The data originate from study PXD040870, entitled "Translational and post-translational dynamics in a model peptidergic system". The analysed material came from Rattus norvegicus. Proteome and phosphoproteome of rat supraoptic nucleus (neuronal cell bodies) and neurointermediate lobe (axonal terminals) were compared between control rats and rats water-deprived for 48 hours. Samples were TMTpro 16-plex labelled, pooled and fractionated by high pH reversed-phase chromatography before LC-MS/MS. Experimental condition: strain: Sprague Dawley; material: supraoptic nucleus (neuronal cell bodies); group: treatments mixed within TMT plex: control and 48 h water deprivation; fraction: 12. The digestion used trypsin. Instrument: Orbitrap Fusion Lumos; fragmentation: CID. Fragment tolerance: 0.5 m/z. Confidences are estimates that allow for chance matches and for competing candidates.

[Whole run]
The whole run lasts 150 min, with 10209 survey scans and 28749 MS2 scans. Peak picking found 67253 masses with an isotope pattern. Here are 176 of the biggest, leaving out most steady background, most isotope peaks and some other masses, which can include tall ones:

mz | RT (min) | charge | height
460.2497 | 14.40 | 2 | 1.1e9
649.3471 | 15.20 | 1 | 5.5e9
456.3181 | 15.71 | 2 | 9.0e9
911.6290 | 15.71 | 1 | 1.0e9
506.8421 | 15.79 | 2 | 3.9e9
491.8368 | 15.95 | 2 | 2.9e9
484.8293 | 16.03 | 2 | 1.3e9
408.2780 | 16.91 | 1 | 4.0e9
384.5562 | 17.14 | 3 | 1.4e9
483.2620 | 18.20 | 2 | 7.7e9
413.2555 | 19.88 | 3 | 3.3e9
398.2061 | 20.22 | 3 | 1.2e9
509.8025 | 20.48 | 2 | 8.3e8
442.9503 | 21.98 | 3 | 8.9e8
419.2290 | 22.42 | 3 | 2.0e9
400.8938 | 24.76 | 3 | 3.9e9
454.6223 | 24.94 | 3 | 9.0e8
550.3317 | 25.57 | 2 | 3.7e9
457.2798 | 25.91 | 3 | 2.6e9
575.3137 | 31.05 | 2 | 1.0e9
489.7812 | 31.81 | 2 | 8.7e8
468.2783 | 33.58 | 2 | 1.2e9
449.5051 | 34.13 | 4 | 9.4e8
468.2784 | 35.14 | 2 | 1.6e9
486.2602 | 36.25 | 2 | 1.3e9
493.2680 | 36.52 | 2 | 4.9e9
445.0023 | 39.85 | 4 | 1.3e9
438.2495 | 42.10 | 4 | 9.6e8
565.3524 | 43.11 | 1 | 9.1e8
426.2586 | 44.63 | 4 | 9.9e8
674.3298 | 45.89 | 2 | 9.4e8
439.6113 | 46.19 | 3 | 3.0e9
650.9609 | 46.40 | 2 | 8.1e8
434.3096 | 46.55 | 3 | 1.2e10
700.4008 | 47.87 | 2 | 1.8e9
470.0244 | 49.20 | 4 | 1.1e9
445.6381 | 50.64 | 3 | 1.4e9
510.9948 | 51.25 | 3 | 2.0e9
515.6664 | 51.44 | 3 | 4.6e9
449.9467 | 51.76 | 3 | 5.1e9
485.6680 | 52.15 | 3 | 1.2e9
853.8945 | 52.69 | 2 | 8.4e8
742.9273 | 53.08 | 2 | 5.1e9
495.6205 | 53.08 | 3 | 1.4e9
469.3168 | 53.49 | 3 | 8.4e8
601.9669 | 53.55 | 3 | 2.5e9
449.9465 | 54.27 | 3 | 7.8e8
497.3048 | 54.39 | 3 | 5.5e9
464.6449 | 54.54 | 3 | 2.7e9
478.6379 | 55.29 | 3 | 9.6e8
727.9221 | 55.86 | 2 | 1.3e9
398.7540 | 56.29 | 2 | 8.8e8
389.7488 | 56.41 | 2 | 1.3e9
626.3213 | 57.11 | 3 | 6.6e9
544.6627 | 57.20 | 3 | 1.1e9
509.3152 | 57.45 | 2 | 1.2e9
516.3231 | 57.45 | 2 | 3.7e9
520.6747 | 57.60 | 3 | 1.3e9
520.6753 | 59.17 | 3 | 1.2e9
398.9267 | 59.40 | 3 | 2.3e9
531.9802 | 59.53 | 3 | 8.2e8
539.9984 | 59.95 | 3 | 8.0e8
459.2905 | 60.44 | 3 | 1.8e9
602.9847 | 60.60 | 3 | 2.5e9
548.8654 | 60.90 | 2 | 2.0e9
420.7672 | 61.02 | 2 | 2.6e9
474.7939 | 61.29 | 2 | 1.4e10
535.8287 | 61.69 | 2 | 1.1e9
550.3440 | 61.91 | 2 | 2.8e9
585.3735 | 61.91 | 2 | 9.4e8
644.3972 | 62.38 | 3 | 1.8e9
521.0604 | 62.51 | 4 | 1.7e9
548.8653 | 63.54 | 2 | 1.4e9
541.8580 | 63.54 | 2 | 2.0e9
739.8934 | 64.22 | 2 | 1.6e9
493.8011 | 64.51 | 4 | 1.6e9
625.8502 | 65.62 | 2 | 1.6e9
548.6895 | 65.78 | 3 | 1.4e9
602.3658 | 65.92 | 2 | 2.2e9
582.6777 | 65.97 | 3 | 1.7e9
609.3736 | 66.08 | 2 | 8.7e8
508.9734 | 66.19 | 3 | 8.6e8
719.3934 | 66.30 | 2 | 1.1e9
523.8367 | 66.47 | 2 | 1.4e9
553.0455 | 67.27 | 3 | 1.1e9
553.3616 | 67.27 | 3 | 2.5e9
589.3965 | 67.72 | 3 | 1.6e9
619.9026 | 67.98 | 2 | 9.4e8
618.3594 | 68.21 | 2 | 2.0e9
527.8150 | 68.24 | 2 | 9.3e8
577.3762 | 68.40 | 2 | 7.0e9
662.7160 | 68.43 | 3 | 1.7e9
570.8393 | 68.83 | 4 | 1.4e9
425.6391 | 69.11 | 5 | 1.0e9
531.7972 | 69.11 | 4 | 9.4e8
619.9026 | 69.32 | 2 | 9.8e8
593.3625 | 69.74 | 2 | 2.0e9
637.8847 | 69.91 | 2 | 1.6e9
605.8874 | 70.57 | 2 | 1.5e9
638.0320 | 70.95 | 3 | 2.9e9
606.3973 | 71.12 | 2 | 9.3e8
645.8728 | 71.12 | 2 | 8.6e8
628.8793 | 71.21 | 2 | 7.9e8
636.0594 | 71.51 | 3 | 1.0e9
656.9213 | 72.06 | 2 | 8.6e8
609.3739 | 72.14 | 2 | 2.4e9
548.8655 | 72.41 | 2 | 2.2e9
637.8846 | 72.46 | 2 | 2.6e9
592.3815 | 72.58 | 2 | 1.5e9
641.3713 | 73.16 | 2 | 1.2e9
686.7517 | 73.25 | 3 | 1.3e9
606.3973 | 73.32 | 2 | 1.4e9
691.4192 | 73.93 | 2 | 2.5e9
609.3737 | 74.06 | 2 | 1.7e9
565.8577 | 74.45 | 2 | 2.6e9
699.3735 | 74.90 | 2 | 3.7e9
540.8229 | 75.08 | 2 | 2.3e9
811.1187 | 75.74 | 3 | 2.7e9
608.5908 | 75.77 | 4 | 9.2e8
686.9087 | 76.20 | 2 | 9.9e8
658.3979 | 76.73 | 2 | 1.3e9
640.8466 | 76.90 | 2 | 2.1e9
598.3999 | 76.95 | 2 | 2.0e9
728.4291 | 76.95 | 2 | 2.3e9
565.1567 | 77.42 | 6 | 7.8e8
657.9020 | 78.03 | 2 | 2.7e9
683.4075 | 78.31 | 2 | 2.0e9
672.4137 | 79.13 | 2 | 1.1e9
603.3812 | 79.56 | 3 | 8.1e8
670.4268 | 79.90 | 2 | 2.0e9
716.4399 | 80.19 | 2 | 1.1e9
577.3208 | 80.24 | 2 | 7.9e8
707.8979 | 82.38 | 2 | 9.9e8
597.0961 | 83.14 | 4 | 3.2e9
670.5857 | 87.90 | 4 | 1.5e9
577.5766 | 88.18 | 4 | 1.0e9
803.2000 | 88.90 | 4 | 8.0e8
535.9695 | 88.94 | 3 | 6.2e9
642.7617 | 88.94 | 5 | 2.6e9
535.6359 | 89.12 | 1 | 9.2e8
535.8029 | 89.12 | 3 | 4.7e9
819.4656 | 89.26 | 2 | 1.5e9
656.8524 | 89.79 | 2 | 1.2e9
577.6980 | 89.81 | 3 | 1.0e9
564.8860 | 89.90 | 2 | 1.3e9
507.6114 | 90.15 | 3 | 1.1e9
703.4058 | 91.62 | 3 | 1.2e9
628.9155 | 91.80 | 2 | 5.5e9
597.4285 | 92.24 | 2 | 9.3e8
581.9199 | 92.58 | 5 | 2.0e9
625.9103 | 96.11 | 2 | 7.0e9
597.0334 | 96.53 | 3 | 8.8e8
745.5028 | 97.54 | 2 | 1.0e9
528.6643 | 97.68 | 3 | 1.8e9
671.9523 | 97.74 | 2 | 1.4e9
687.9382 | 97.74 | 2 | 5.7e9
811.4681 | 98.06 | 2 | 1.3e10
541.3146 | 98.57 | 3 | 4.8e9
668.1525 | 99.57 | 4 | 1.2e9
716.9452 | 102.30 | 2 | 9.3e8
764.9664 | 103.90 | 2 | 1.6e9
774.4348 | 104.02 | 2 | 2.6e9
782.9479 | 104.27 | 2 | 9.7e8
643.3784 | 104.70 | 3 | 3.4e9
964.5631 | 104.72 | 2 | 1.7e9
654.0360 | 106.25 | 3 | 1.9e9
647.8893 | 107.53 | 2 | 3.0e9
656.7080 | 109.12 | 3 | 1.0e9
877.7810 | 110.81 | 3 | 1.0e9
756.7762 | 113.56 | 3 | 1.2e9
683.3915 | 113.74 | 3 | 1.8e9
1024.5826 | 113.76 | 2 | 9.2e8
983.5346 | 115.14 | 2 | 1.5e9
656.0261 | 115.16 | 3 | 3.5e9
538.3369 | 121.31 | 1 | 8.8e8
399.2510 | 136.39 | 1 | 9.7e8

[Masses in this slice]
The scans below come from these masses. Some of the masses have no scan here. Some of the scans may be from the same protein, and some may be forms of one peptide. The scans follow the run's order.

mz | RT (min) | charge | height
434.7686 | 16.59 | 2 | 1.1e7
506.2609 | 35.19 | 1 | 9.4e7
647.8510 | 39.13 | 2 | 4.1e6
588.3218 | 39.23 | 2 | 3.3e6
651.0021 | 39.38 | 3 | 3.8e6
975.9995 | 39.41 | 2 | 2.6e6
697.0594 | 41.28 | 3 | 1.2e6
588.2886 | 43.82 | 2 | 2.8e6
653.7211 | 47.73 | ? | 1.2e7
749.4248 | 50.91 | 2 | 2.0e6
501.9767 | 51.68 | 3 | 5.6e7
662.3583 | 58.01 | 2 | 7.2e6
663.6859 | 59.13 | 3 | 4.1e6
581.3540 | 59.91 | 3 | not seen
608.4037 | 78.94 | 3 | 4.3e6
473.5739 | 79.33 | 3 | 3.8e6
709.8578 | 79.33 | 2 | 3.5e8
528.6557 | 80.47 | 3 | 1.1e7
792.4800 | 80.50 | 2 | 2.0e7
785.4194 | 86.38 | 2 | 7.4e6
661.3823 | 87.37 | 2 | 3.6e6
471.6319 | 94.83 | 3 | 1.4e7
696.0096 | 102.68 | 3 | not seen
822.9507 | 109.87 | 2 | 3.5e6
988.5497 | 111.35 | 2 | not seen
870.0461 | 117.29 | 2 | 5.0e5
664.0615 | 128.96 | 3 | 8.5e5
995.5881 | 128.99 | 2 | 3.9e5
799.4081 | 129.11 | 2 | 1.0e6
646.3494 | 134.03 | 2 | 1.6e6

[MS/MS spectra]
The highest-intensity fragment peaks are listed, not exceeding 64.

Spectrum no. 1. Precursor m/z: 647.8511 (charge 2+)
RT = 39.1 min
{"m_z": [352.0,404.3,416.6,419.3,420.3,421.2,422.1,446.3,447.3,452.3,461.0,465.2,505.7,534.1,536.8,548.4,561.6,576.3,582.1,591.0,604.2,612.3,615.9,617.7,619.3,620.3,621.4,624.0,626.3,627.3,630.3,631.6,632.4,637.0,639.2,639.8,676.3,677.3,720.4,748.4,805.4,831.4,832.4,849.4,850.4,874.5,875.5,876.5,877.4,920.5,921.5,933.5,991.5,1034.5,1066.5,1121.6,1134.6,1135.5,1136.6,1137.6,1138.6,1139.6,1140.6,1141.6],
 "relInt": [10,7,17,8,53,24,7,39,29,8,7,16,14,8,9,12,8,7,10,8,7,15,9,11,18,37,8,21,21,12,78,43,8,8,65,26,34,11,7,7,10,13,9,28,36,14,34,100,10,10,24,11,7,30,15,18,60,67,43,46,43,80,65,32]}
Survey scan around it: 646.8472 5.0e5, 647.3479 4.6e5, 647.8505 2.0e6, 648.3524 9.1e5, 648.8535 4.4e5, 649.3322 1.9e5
Possible sequences: {"(tmtpro)-DAQTEALSR": 0.95}
Fragment assignments: b1 420.3; y4 446.3; b3 619.3; prec-H2O^2 639.2; y6 676.3; y6+i 677.3; b4 720.4; b5-H2O 831.4; b5 849.4; y8 875.5; b6 920.5

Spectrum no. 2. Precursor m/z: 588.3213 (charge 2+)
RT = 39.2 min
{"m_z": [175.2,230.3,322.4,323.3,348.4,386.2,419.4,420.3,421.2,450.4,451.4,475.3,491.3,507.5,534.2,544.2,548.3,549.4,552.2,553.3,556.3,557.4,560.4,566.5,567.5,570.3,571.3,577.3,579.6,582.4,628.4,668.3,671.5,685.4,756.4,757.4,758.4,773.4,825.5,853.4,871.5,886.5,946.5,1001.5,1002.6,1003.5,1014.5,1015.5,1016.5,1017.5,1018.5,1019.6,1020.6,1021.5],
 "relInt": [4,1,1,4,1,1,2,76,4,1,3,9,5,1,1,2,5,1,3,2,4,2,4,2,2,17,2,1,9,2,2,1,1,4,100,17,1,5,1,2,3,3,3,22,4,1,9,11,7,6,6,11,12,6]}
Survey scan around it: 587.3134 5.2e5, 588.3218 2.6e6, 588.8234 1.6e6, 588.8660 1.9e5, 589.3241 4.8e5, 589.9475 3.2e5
Possible sequences: {"(tmtpro)-N(deam)AGPQIDR": 0.98}
Fragment assignments: y1 175.2; b1 420.3; b1+i 421.2; b2 491.3; b3 548.3; b3+i 549.4; prec-H2O^2 579.6; y6 685.4; y7 756.4; y7+i 757.4; b5 773.4; b6 886.5; b7 1001.5; b7+i 1002.6

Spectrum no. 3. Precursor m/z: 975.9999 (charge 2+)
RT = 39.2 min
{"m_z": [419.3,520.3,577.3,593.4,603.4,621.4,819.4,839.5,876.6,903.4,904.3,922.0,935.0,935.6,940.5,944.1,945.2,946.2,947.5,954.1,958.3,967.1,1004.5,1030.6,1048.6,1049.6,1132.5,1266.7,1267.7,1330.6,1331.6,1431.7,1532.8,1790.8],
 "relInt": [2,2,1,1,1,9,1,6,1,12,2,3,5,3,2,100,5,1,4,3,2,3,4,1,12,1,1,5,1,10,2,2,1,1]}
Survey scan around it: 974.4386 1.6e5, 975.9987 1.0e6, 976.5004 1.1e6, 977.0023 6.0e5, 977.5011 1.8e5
Possible sequences: {"(tmtpro)-NTTPTGATPPAGM(ox)ASTR": 0.90}
Fragment assignments: b1 419.3; b2 520.3; b3-H2O 603.4; b3 621.4; b5 819.4; y9 903.4; y9+i 904.3; b7 947.5; prec-H2O^2 967.1; y10 1004.5; b8-H2O 1030.6; b8 1048.6; b8+i 1049.6; y14 1330.6; y14+i 1331.6

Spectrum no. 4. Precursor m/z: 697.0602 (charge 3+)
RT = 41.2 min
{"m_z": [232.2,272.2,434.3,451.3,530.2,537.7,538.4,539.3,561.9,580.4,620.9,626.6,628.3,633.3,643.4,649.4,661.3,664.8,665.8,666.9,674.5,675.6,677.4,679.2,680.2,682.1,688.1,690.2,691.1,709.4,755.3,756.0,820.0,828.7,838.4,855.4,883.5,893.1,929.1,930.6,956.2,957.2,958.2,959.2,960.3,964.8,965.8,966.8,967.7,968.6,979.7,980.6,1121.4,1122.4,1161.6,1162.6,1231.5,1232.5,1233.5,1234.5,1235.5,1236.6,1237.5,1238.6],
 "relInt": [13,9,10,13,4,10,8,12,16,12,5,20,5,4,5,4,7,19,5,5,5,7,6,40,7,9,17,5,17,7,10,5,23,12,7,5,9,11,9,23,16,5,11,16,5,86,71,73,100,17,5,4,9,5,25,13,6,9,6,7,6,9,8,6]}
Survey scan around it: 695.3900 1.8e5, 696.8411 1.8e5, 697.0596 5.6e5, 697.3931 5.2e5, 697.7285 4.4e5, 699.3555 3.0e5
Possible sequences: {"(tmtpro)-EQQK(tmtpro)EEEEK(tmtpro)": 0.99}
Fragment assignments: b1 434.3; y1 451.3; b4^2 561.9; y2 580.4; b5^2 626.6; b6-H2O^2 682.1; b3 690.2; y3 709.4; b7^2 or y7-H2O^2 755.3; y8^2 828.7; y4 838.4; y5 967.7; y5+i 968.6

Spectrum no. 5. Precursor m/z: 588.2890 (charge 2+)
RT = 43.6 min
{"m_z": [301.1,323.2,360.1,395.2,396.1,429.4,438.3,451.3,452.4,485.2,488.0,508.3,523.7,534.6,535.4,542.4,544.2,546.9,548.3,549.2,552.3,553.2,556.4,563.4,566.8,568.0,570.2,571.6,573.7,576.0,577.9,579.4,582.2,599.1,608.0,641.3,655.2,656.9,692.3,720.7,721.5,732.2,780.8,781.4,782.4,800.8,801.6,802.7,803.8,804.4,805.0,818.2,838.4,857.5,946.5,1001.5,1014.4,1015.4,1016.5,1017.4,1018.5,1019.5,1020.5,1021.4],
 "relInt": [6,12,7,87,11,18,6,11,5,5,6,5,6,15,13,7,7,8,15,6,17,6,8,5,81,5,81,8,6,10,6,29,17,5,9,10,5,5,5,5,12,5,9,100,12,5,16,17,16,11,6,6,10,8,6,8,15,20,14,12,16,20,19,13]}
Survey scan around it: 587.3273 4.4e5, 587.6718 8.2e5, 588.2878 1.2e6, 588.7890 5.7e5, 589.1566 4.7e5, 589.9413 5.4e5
Possible sequences: {"(tmtpro)-TEMDGYR": 0.80}
Fragment assignments: y3 395.2; y3+i 396.1; prec-H2O^2 579.4; y5 641.3; b4 781.4; b4+i 782.4; b5 838.4; b6 1001.5

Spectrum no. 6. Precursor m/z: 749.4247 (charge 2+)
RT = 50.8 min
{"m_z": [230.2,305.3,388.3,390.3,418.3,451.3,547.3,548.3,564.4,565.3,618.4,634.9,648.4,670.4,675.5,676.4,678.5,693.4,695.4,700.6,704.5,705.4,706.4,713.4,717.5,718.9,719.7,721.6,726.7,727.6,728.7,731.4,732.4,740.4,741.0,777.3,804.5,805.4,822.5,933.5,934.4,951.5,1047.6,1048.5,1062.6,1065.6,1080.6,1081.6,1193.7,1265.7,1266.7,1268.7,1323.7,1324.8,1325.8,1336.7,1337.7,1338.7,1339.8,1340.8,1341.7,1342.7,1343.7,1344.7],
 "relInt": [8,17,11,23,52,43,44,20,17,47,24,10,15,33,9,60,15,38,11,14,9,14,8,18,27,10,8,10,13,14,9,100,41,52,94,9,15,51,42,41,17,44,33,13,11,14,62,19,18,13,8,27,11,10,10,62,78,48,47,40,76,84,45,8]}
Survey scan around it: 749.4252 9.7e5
Possible sequences: {"(tmtpro)-IEEEQNK(tmtpro)": 0.99}
Fragment assignments: a1 390.3; b1 418.3; y1 451.3; b2 547.3; y2 565.3; a3 648.4; y3-H2O 675.5; b3 676.4; y3 693.4; prec-H2O^2 740.4; y4-H2O 804.5; b4 805.4; y4 822.5; b5 933.5; y5 951.5; b6 1047.6; b6+i 1048.5; y6-H2O 1062.6; y6 1080.6; y6+i 1081.6

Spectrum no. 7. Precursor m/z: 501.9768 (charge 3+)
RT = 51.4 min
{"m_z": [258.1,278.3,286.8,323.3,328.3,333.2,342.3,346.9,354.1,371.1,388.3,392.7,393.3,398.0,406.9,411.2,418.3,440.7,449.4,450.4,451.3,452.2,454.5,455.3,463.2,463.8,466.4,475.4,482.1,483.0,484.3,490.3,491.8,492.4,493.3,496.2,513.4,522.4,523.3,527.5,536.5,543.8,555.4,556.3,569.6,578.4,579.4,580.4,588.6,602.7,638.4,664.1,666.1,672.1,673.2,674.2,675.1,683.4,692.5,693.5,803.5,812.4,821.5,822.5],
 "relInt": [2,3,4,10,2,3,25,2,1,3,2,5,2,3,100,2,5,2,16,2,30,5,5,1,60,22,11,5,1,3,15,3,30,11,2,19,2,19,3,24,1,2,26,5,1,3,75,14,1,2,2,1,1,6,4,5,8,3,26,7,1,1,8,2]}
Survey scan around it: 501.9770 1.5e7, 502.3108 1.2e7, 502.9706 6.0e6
Possible sequences: {"(tmtpro)-LHQELGAK(tmtpro)": 0.99}
Fragment assignments: b2^2 278.3; b3^2 342.3; b4^2 406.9; b1 418.3; y1 451.3; y1+i 452.2; b5^2 463.2; y6-H2O^2 466.4; y6^2 475.4; b6^2 491.8; prec-H2O^3 496.2; y2 522.4; y2+i 523.3; b7^2 or a2 527.5; b2 555.4; b2+i 556.3; y3 579.4; y3+i 580.4; b3 683.4; y4 692.5; y4+i 693.5; y5 821.5; y5+i 822.5

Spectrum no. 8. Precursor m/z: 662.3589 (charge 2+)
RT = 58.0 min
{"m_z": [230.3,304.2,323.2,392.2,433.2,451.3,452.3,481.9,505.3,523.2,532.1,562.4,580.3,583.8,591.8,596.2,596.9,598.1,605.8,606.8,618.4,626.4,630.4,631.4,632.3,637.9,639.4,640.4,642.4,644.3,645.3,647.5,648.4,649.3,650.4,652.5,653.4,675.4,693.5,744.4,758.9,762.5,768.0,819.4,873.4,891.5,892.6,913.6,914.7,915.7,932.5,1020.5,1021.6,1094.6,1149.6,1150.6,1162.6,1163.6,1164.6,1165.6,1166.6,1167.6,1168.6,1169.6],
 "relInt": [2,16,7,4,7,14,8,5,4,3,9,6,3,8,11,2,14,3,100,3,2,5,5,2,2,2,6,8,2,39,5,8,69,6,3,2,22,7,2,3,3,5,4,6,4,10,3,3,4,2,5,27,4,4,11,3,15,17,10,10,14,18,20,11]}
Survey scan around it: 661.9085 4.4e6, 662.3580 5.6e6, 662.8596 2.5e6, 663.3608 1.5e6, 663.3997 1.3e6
Possible sequences: {"(tmtpro)-SLGLSEEER": 0.99}
Fragment assignments: y2 304.2; b1 392.2; y3 433.2; b2 505.3; b3 562.4; y5-NH3 632.3; prec-H2O^2 653.4; b4 675.4; y7 819.4; b6-H2O 873.4; b6 891.5; b6+i 892.6; y8 932.5; b7 1020.5; b7+i 1021.6; b8 1149.6; b8+i 1150.6

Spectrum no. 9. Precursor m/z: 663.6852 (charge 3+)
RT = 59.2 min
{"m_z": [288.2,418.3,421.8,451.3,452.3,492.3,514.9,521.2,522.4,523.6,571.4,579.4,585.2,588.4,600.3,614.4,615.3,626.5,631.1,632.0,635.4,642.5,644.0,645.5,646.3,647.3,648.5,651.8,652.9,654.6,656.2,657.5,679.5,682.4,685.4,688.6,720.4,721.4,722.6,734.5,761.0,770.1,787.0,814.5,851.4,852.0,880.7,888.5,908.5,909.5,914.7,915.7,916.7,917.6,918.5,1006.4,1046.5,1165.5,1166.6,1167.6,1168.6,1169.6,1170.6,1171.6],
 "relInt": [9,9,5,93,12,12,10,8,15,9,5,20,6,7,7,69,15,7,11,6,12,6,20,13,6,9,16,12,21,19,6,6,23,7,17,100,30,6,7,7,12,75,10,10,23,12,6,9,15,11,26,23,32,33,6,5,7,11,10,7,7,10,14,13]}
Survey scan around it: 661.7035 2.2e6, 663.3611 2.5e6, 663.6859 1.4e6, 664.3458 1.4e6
Possible sequences: {"(tmtpro)-ASQEPAGTEEAYK(tmtpro)": 0.99}
Fragment assignments: y1 451.3; y1+i 452.3; b9-H2O^2 579.4; b9^2 588.4; y2 614.4; y2+i 615.3; y9-H2O^2 626.5; y9^2 635.4; b10-H2O^2 644.0; b10^2 652.9; b11-H2O^2 679.5; y3 685.4; b11^2 688.6; b4 720.4; b4+i 721.4; b12-H2O^2 761.0; b12^2 770.1; y4 814.5; b6 888.5; b8 1046.5

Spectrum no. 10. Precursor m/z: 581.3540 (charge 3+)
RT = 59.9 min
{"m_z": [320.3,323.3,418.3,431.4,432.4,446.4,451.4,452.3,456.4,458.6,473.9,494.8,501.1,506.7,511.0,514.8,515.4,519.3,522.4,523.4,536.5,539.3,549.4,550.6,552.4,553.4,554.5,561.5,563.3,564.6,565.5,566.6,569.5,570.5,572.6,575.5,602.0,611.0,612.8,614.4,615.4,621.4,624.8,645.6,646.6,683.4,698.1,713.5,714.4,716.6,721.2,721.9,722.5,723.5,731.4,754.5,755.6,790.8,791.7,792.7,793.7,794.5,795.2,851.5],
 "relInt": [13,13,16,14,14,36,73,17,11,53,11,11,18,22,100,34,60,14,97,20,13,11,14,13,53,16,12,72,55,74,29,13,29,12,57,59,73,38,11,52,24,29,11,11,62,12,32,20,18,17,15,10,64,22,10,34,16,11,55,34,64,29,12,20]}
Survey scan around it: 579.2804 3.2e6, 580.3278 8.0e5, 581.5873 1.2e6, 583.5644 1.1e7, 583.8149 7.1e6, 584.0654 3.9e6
Possible sequences: {"(tmtpro)-PLPAAHETVAK(tmtpro)": 0.99}
Fragment assignments: b6^2 446.4; y1 451.4; y1+i 452.3; y6^2 494.8; b7^2 511.0; b2 515.4; y2 522.4; y2+i 523.4; b8^2 561.5; prec-H2O^3 575.5; b9^2 611.0; y9^2 614.4; y3 621.4; b10^2 646.6; b4 683.4; y4 722.5; y4+i 723.5; b5 754.5; b5+i 755.6; y5 851.5

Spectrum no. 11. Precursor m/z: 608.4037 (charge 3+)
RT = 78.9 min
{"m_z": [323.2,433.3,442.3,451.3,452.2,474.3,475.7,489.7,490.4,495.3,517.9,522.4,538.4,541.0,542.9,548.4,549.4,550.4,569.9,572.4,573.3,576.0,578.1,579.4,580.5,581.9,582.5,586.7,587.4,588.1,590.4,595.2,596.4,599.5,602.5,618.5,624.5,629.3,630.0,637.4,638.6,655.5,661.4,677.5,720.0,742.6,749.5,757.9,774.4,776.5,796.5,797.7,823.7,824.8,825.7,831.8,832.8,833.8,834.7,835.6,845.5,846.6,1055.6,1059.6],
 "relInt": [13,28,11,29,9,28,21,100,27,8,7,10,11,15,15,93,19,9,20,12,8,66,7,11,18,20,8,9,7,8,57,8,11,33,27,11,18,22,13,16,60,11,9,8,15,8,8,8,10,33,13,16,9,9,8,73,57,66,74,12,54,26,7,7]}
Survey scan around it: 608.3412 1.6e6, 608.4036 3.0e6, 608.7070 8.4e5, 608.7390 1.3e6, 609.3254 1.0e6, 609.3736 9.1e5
Possible sequences: {"(tmtpro)-K(tmtpro)QLPSIPK(tmtpro)": 0.99}
Fragment assignments: b2^2 or y1-H2O 433.3; y1 451.3; y1+i 452.2; b3^2 489.7; b4^2 538.4; y2 548.4; y2+i 549.4; b5^2 581.9; prec-H2O^3 602.5; b6^2 638.6; y3 661.4; y5 845.5; y5+i 846.6

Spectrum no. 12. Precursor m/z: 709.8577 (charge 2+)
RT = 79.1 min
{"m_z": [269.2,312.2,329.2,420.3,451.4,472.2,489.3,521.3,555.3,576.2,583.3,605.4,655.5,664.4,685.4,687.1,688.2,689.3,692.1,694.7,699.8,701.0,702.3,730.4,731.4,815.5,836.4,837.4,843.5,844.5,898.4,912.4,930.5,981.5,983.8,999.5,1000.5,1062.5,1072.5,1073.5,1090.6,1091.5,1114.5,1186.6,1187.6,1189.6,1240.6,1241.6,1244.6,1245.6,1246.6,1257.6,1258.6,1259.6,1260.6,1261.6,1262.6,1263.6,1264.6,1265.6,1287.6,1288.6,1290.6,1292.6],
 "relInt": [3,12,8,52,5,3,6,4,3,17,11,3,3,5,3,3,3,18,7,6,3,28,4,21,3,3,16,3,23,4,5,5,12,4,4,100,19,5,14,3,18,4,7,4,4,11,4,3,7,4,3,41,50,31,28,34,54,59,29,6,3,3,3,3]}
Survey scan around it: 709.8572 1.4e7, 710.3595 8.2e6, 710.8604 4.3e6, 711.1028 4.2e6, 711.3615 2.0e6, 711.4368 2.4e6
Possible sequences: {"(tmtpro)-DYFISC(cam)PGR": 0.99}
Fragment assignments: y3-NH3 312.2; y3 329.2; b1 420.3; y4-NH3 472.2; y4 489.3; a2 555.3; y5 576.2; b2 583.3; y6 689.3; prec-H2O^2 701.0; b3 730.4; b3+i 731.4; a4 815.5; y7 836.4; y7+i 837.4; b4 843.5; b4+i 844.5; b5-H2O 912.4; b5 930.5; y8-H2O 981.5; y8 999.5; y8+i 1000.5; a6 1062.5; b6-H2O 1072.5; b6-H2O+i 1073.5; b6 1090.6; b6+i 1091.5; b7 1187.6; b8 1244.6; b8+i 1245.6

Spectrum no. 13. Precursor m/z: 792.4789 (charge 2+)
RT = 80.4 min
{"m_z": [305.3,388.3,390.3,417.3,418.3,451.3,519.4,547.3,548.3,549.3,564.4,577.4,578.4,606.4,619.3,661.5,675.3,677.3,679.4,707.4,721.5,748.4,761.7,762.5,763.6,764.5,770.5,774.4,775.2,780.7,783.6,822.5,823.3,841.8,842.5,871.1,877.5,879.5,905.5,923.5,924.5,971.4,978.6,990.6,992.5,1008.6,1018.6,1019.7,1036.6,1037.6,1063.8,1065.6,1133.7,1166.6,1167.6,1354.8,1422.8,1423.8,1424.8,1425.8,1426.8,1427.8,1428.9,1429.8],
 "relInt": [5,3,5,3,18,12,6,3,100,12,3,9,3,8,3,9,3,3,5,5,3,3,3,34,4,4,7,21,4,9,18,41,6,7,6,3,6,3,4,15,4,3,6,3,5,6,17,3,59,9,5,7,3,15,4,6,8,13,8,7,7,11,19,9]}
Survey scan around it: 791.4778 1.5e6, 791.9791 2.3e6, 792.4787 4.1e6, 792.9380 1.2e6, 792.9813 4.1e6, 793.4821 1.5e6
Possible sequences: {"(tmtpro)-LTSTDTLPK(tmtpro)": 0.99}
Fragment assignments: a1 390.3; b1 418.3; y1 451.3; b2 519.4; y2 548.3; y2+i 549.3; b3 606.4; y3 661.5; a4 679.4; b4 707.4; y4 762.5; y4+i 763.6; prec-H2O^2 783.6; b5 822.5; b5+i 823.3; y5 877.5; b6-H2O 905.5; b6 923.5; b6+i 924.5; y6 978.6; a7 1008.6; b7-H2O 1018.6; b7-H2O+i 1019.7; b7 1036.6; b7+i 1037.6; y7 1065.6; b8 1133.7; y8 1166.6; y8+i 1167.6

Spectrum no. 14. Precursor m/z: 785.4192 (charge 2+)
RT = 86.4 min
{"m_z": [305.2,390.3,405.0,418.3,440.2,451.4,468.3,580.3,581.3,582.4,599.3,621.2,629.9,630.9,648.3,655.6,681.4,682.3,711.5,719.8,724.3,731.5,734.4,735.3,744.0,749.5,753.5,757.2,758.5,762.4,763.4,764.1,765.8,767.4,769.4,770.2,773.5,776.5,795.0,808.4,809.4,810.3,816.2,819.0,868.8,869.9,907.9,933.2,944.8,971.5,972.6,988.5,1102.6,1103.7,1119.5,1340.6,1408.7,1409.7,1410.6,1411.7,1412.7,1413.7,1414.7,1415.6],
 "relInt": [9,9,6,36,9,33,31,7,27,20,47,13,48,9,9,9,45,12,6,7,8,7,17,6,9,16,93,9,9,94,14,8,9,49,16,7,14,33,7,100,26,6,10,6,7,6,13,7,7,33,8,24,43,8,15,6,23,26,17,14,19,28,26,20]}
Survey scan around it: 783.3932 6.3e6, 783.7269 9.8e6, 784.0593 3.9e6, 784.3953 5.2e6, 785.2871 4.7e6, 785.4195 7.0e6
Possible sequences: {"(tmtpro)-YMYPEMK(tmtpro)": 0.99}
Fragment assignments: y4^2 405.0; a1 440.2; y1 451.4; b1 468.3; b2-H2O 581.3; y2 582.4; b2 599.3; y3 711.5; a3 734.4; b3 762.4; b3+i 763.4; prec-H2O^2 776.5; y4 808.4; y4+i 809.4; y5 971.5; y5+i 972.6; b5 988.5; y6 1102.6; y6+i 1103.7; b6 1119.5

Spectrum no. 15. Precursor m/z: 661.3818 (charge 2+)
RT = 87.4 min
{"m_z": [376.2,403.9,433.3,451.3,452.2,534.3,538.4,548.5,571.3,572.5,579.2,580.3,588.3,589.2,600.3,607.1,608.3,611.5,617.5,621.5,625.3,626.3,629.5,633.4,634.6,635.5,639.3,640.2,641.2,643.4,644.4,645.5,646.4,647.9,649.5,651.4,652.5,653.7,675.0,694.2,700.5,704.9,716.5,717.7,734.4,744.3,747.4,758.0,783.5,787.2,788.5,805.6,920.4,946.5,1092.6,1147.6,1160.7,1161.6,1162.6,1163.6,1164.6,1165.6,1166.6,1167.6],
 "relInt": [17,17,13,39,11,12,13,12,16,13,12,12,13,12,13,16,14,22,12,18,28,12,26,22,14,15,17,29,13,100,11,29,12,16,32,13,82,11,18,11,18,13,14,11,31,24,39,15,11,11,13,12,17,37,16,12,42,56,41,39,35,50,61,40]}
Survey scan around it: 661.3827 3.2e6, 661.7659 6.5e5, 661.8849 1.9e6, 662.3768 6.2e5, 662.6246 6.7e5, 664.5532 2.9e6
Possible sequences: {"(tmtpro)-AGTSIWGGLR": 0.90}
Fragment assignments: b1 376.2; b2 433.3; b3 534.3; y5-NH3 571.3; y5 588.3; b4 621.5; prec-H2O^2 652.5; b5 734.4; y7 788.5; b6 920.4; y9 946.5; b9 1147.6

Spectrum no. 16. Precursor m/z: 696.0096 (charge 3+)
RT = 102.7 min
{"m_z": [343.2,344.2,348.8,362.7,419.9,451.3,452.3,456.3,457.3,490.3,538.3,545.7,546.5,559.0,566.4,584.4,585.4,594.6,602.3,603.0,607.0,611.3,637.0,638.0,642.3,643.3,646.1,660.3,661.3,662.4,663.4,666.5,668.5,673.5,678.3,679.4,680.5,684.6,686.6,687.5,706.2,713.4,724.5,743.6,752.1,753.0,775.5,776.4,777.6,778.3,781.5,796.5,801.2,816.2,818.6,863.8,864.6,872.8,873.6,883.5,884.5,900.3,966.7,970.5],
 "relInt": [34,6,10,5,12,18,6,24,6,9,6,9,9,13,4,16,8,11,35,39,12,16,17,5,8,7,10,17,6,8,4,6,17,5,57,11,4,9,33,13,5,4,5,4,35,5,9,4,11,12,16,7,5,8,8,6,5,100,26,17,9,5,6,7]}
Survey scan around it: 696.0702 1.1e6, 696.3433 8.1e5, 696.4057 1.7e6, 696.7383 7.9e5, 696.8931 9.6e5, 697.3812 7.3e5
Possible sequences: {"(tmtpro)-ANPHNYDAWFDYLR": 0.99}
Fragment assignments: b5^2 419.9; y3 451.3; y3+i 452.3; b2 490.3; b7^2 559.0; y4 566.4; b8^2 594.6; b9-H2O^2 678.3; y5 713.4; b4 724.5; b10-H2O^2 752.1; b11^2 818.6; y7 970.5

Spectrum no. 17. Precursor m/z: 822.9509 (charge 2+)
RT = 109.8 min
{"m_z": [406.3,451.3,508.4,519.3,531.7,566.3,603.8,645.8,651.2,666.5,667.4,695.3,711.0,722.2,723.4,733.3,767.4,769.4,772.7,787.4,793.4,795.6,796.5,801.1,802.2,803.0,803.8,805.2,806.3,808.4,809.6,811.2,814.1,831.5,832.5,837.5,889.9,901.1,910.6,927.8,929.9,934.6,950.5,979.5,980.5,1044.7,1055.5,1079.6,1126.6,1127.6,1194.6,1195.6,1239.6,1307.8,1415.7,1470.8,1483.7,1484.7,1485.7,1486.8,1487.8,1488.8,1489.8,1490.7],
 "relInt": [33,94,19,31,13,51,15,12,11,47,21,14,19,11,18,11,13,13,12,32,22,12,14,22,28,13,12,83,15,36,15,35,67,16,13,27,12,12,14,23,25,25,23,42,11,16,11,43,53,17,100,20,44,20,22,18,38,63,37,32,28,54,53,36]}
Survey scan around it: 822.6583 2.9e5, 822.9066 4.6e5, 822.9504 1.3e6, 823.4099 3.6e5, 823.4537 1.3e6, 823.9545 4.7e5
Possible sequences: {"(tmtpro)-TIFGNIEDIYR": 0.99}
Fragment assignments: b1 406.3; y3 451.3; b2 519.3; y4 566.3; b3 666.5; b3+i 667.4; y5 695.3; b4 723.4; y6 808.4; prec-H2O^2 814.1; b5 837.5; b6 950.5; y8 979.5; y8+i 980.5; b7 1079.6; y9 1126.6; y9+i 1127.6; b8 1194.6; b8+i 1195.6; y10 1239.6; b9 1307.8; b10 1470.8

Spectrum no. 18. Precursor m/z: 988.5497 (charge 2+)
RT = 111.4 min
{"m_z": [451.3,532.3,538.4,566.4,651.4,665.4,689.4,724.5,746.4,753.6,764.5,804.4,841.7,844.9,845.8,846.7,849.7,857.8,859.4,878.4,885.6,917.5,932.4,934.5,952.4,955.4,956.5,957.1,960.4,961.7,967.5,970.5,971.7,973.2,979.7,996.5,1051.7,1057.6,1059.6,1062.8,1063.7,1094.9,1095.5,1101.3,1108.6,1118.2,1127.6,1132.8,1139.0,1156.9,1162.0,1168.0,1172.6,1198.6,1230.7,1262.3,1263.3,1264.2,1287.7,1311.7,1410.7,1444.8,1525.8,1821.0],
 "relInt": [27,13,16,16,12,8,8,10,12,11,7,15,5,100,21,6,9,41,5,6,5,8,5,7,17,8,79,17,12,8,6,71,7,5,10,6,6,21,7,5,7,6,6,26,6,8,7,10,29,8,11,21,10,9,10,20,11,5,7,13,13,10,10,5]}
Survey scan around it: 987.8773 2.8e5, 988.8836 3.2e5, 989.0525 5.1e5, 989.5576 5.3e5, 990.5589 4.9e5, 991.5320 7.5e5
Possible sequences: {"(tmtpro)-VGLDDLPLM(ox)AVPPYR": 0.90}
Fragment assignments: y4 532.3; b4 689.4; b5 804.4; y7 849.7; b6 917.5; prec-H2O^2 979.7; b7-H2O 996.5; y9 1059.6; b8 1127.6; y10 1172.6; y11 1287.7; b11 1444.8

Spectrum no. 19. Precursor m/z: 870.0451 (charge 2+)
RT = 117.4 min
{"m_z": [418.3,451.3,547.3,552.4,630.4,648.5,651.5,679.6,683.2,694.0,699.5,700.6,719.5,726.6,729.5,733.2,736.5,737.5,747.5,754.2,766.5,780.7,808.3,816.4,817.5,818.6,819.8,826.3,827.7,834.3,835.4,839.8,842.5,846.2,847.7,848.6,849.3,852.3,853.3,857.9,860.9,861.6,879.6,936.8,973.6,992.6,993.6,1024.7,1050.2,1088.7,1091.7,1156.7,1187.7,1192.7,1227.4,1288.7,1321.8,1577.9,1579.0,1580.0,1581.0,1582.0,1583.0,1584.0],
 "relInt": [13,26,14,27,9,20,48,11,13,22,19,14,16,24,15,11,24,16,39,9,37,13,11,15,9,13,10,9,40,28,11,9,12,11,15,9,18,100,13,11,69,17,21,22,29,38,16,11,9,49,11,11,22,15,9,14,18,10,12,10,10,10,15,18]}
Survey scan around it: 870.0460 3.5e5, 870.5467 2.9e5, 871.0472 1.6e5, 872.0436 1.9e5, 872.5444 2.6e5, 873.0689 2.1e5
Possible sequences: {"(tmtpro)-LETVILDVTK(tmtpro)": 0.99}
Fragment assignments: b1 418.3; y1 451.3; b2 547.3; y2 552.4; b3-H2O 630.4; b3 648.5; y3 651.5; a4 719.5; b4-H2O 729.5; b4 747.5; y4 766.5; b5-H2O 842.5; prec-H2O^2 860.9; y5 879.6; b6 973.6; y6 992.6; y6+i 993.6; b7 1088.7; y7 1091.7; b8 1187.7; y8 1192.7; b9 1288.7; y9 1321.8

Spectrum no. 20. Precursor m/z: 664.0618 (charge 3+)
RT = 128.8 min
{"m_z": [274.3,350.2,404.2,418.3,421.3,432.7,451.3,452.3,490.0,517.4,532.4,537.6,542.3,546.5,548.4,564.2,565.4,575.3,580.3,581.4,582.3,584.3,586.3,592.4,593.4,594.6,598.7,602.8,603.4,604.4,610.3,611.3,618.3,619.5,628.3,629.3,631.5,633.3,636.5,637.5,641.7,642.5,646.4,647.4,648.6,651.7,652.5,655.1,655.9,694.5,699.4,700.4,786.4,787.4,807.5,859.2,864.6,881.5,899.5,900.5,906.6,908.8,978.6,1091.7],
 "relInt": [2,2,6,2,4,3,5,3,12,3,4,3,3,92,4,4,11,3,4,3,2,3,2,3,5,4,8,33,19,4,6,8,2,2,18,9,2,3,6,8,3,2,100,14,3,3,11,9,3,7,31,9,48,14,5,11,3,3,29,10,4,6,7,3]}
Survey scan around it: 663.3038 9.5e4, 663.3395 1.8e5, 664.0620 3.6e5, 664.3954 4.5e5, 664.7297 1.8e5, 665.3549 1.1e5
Possible sequences: {"(tmtpro)-YLLLGNLLSPDNVVR": 0.99}
Fragment assignments: y2 274.3; y6^2 350.2; b6^2 490.0; b7^2 546.5; y5-H2O 584.3; y11^2 592.4; b8^2 602.8; b9^2 646.4; b3 694.5; y6 699.4; y6+i 700.4; y7 786.4; y7+i 787.4; b4 807.5; b13^2 859.2; b5 864.6; y8-H2O 881.5; y8 899.5; y8+i 900.5; b6 978.6; b7 1091.7

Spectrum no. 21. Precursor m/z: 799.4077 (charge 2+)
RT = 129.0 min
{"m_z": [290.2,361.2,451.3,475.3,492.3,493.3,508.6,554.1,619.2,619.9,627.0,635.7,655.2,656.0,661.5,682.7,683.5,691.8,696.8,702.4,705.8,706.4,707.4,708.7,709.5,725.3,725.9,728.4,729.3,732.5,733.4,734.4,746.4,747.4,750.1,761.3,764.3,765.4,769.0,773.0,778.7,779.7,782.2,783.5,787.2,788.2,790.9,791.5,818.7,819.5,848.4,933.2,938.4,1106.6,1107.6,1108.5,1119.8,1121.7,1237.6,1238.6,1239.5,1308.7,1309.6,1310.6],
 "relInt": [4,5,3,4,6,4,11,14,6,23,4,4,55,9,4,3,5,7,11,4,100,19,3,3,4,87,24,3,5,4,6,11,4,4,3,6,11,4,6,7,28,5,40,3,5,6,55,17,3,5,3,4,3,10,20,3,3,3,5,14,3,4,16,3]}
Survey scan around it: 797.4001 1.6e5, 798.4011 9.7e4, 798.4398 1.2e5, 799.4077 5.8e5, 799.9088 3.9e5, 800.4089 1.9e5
Possible sequences: {"(tmtpro)-GLWADC(cam)VMATGL": 0.80}
Fragment assignments: y3 290.2; y4 361.2; b2 475.3; y5 492.3; b3 661.5; b4 732.5; y7-H2O 733.4; prec-H2O^2 790.9; a5 819.5; y8-H2O 848.4; b7 1106.6; b8 1237.6; b9 1308.7

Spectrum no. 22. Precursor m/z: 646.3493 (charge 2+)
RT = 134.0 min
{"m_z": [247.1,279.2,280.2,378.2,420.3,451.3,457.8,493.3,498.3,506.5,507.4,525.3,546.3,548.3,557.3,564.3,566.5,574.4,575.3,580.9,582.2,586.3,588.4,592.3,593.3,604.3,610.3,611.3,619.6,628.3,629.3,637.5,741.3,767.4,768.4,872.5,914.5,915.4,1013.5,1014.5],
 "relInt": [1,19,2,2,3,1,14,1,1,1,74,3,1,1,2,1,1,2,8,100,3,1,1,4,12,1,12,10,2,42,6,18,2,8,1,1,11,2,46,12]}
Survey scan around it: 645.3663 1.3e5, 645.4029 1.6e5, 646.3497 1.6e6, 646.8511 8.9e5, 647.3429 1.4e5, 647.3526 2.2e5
Possible sequences: {"(tmtpro)-DPSYFVFL": 0.99}
Fragment assignments: y2 279.2; y3 378.2; b1 420.3; y4 525.3; b3-H2O 586.3; prec-H2O^2 637.5; b4 767.4; b4+i 768.4; b5 914.5; b5+i 915.4; b6 1013.5; b6+i 1014.5

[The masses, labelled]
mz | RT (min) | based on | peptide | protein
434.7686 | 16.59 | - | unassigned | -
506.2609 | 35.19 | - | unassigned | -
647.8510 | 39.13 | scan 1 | (tmtpro)-DAQTEALSR | Ctu2
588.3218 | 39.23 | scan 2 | (tmtpro)-N(deam)AGPQIDR | Agl
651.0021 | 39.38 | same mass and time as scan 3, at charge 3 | (tmtpro)-NTTPTGATPPAGM(ox)ASTR | Map4
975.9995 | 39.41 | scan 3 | (tmtpro)-NTTPTGATPPAGM(ox)ASTR | Map4
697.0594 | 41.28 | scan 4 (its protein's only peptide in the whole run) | (tmtpro)-EQQK(tmtpro)EEEEK(tmtpro) | Mospd1 (rests on one peptide)
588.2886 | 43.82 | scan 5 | (tmtpro)-TEMDGYR (uncertain) | UDP-glucose glycoprotein glucosyltransferase 2 (A0A8I6AAP2), if the peptide is right
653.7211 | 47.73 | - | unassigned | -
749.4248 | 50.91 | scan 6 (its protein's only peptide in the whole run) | (tmtpro)-IEEEQNK(tmtpro) | Zcrb1 (rests on one peptide)
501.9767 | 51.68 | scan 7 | (tmtpro)-LHQELGAK(tmtpro) | Agl
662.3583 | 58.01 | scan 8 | (tmtpro)-SLGLSEEER | UDP-glucose glycoprotein glucosyltransferase 2 (A0A8I6AAP2)
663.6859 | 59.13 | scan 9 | (tmtpro)-ASQEPAGTEEAYK(tmtpro) | Ctu2
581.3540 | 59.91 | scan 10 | (tmtpro)-PLPAAHETVAK(tmtpro) | Hpx
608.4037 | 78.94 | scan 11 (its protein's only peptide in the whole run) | (tmtpro)-K(tmtpro)QLPSIPK(tmtpro) | Aktip (rests on one peptide)
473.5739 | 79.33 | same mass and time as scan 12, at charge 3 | (tmtpro)-DYFISC(cam)PGR | Hpx
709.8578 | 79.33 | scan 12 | (tmtpro)-DYFISC(cam)PGR | Hpx
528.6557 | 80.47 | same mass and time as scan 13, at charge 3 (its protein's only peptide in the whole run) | (tmtpro)-LTSTDTLPK(tmtpro) | Epb41 (rests on one peptide)
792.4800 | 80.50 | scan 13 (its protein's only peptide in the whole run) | (tmtpro)-LTSTDTLPK(tmtpro) | Epb41 (rests on one peptide)
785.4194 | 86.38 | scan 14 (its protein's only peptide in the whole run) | (tmtpro)-YMYPEMK(tmtpro) | Dennd11 (rests on one peptide)
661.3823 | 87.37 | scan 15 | (tmtpro)-AGTSIWGGLR | Itga5
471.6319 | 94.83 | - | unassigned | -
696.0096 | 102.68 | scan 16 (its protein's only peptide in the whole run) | (tmtpro)-ANPHNYDAWFDYLR | Crnkl1 (rests on one peptide)
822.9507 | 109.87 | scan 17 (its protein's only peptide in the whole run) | (tmtpro)-TIFGNIEDIYR | Arhgef4 (rests on one peptide)
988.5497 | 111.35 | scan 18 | (tmtpro)-VGLDDLPLM(ox)AVPPYR | Ttc7b
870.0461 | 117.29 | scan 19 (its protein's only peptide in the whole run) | (tmtpro)-LETVILDVTK(tmtpro) | Rdh7 (or a close relative) (rests on one peptide)
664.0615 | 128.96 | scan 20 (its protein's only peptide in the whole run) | (tmtpro)-YLLLGNLLSPDNVVR | Ipo5 (rests on one peptide)
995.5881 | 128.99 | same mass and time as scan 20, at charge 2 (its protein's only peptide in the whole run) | (tmtpro)-YLLLGNLLSPDNVVR | Ipo5 (rests on one peptide)
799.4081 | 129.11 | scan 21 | (tmtpro)-GLWADC(cam)VMATGL (uncertain) | Cldn11, if the peptide is right
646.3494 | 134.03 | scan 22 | (tmtpro)-DPSYFVFL | Prepl

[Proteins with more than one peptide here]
- Scans 1 and 9: 2 peptides of Cytoplasmic tRNA 2-thiolation protein 2 (Ctu2, Q3B7U4). These scans cover residues 163-175 and 220-228 of its 528 residues.
- Scans 2 and 7: 2 peptides of Glycogen debranching enzyme (Agl, A6HVA9). These scans cover residues 708-715 and 1221-1228 of its 1532 residues.
- Scans 10 and 12: 2 peptides of Hemopexin (Hpx, P20059). These scans cover residues 25-35 and 225-233 of its 460 residues.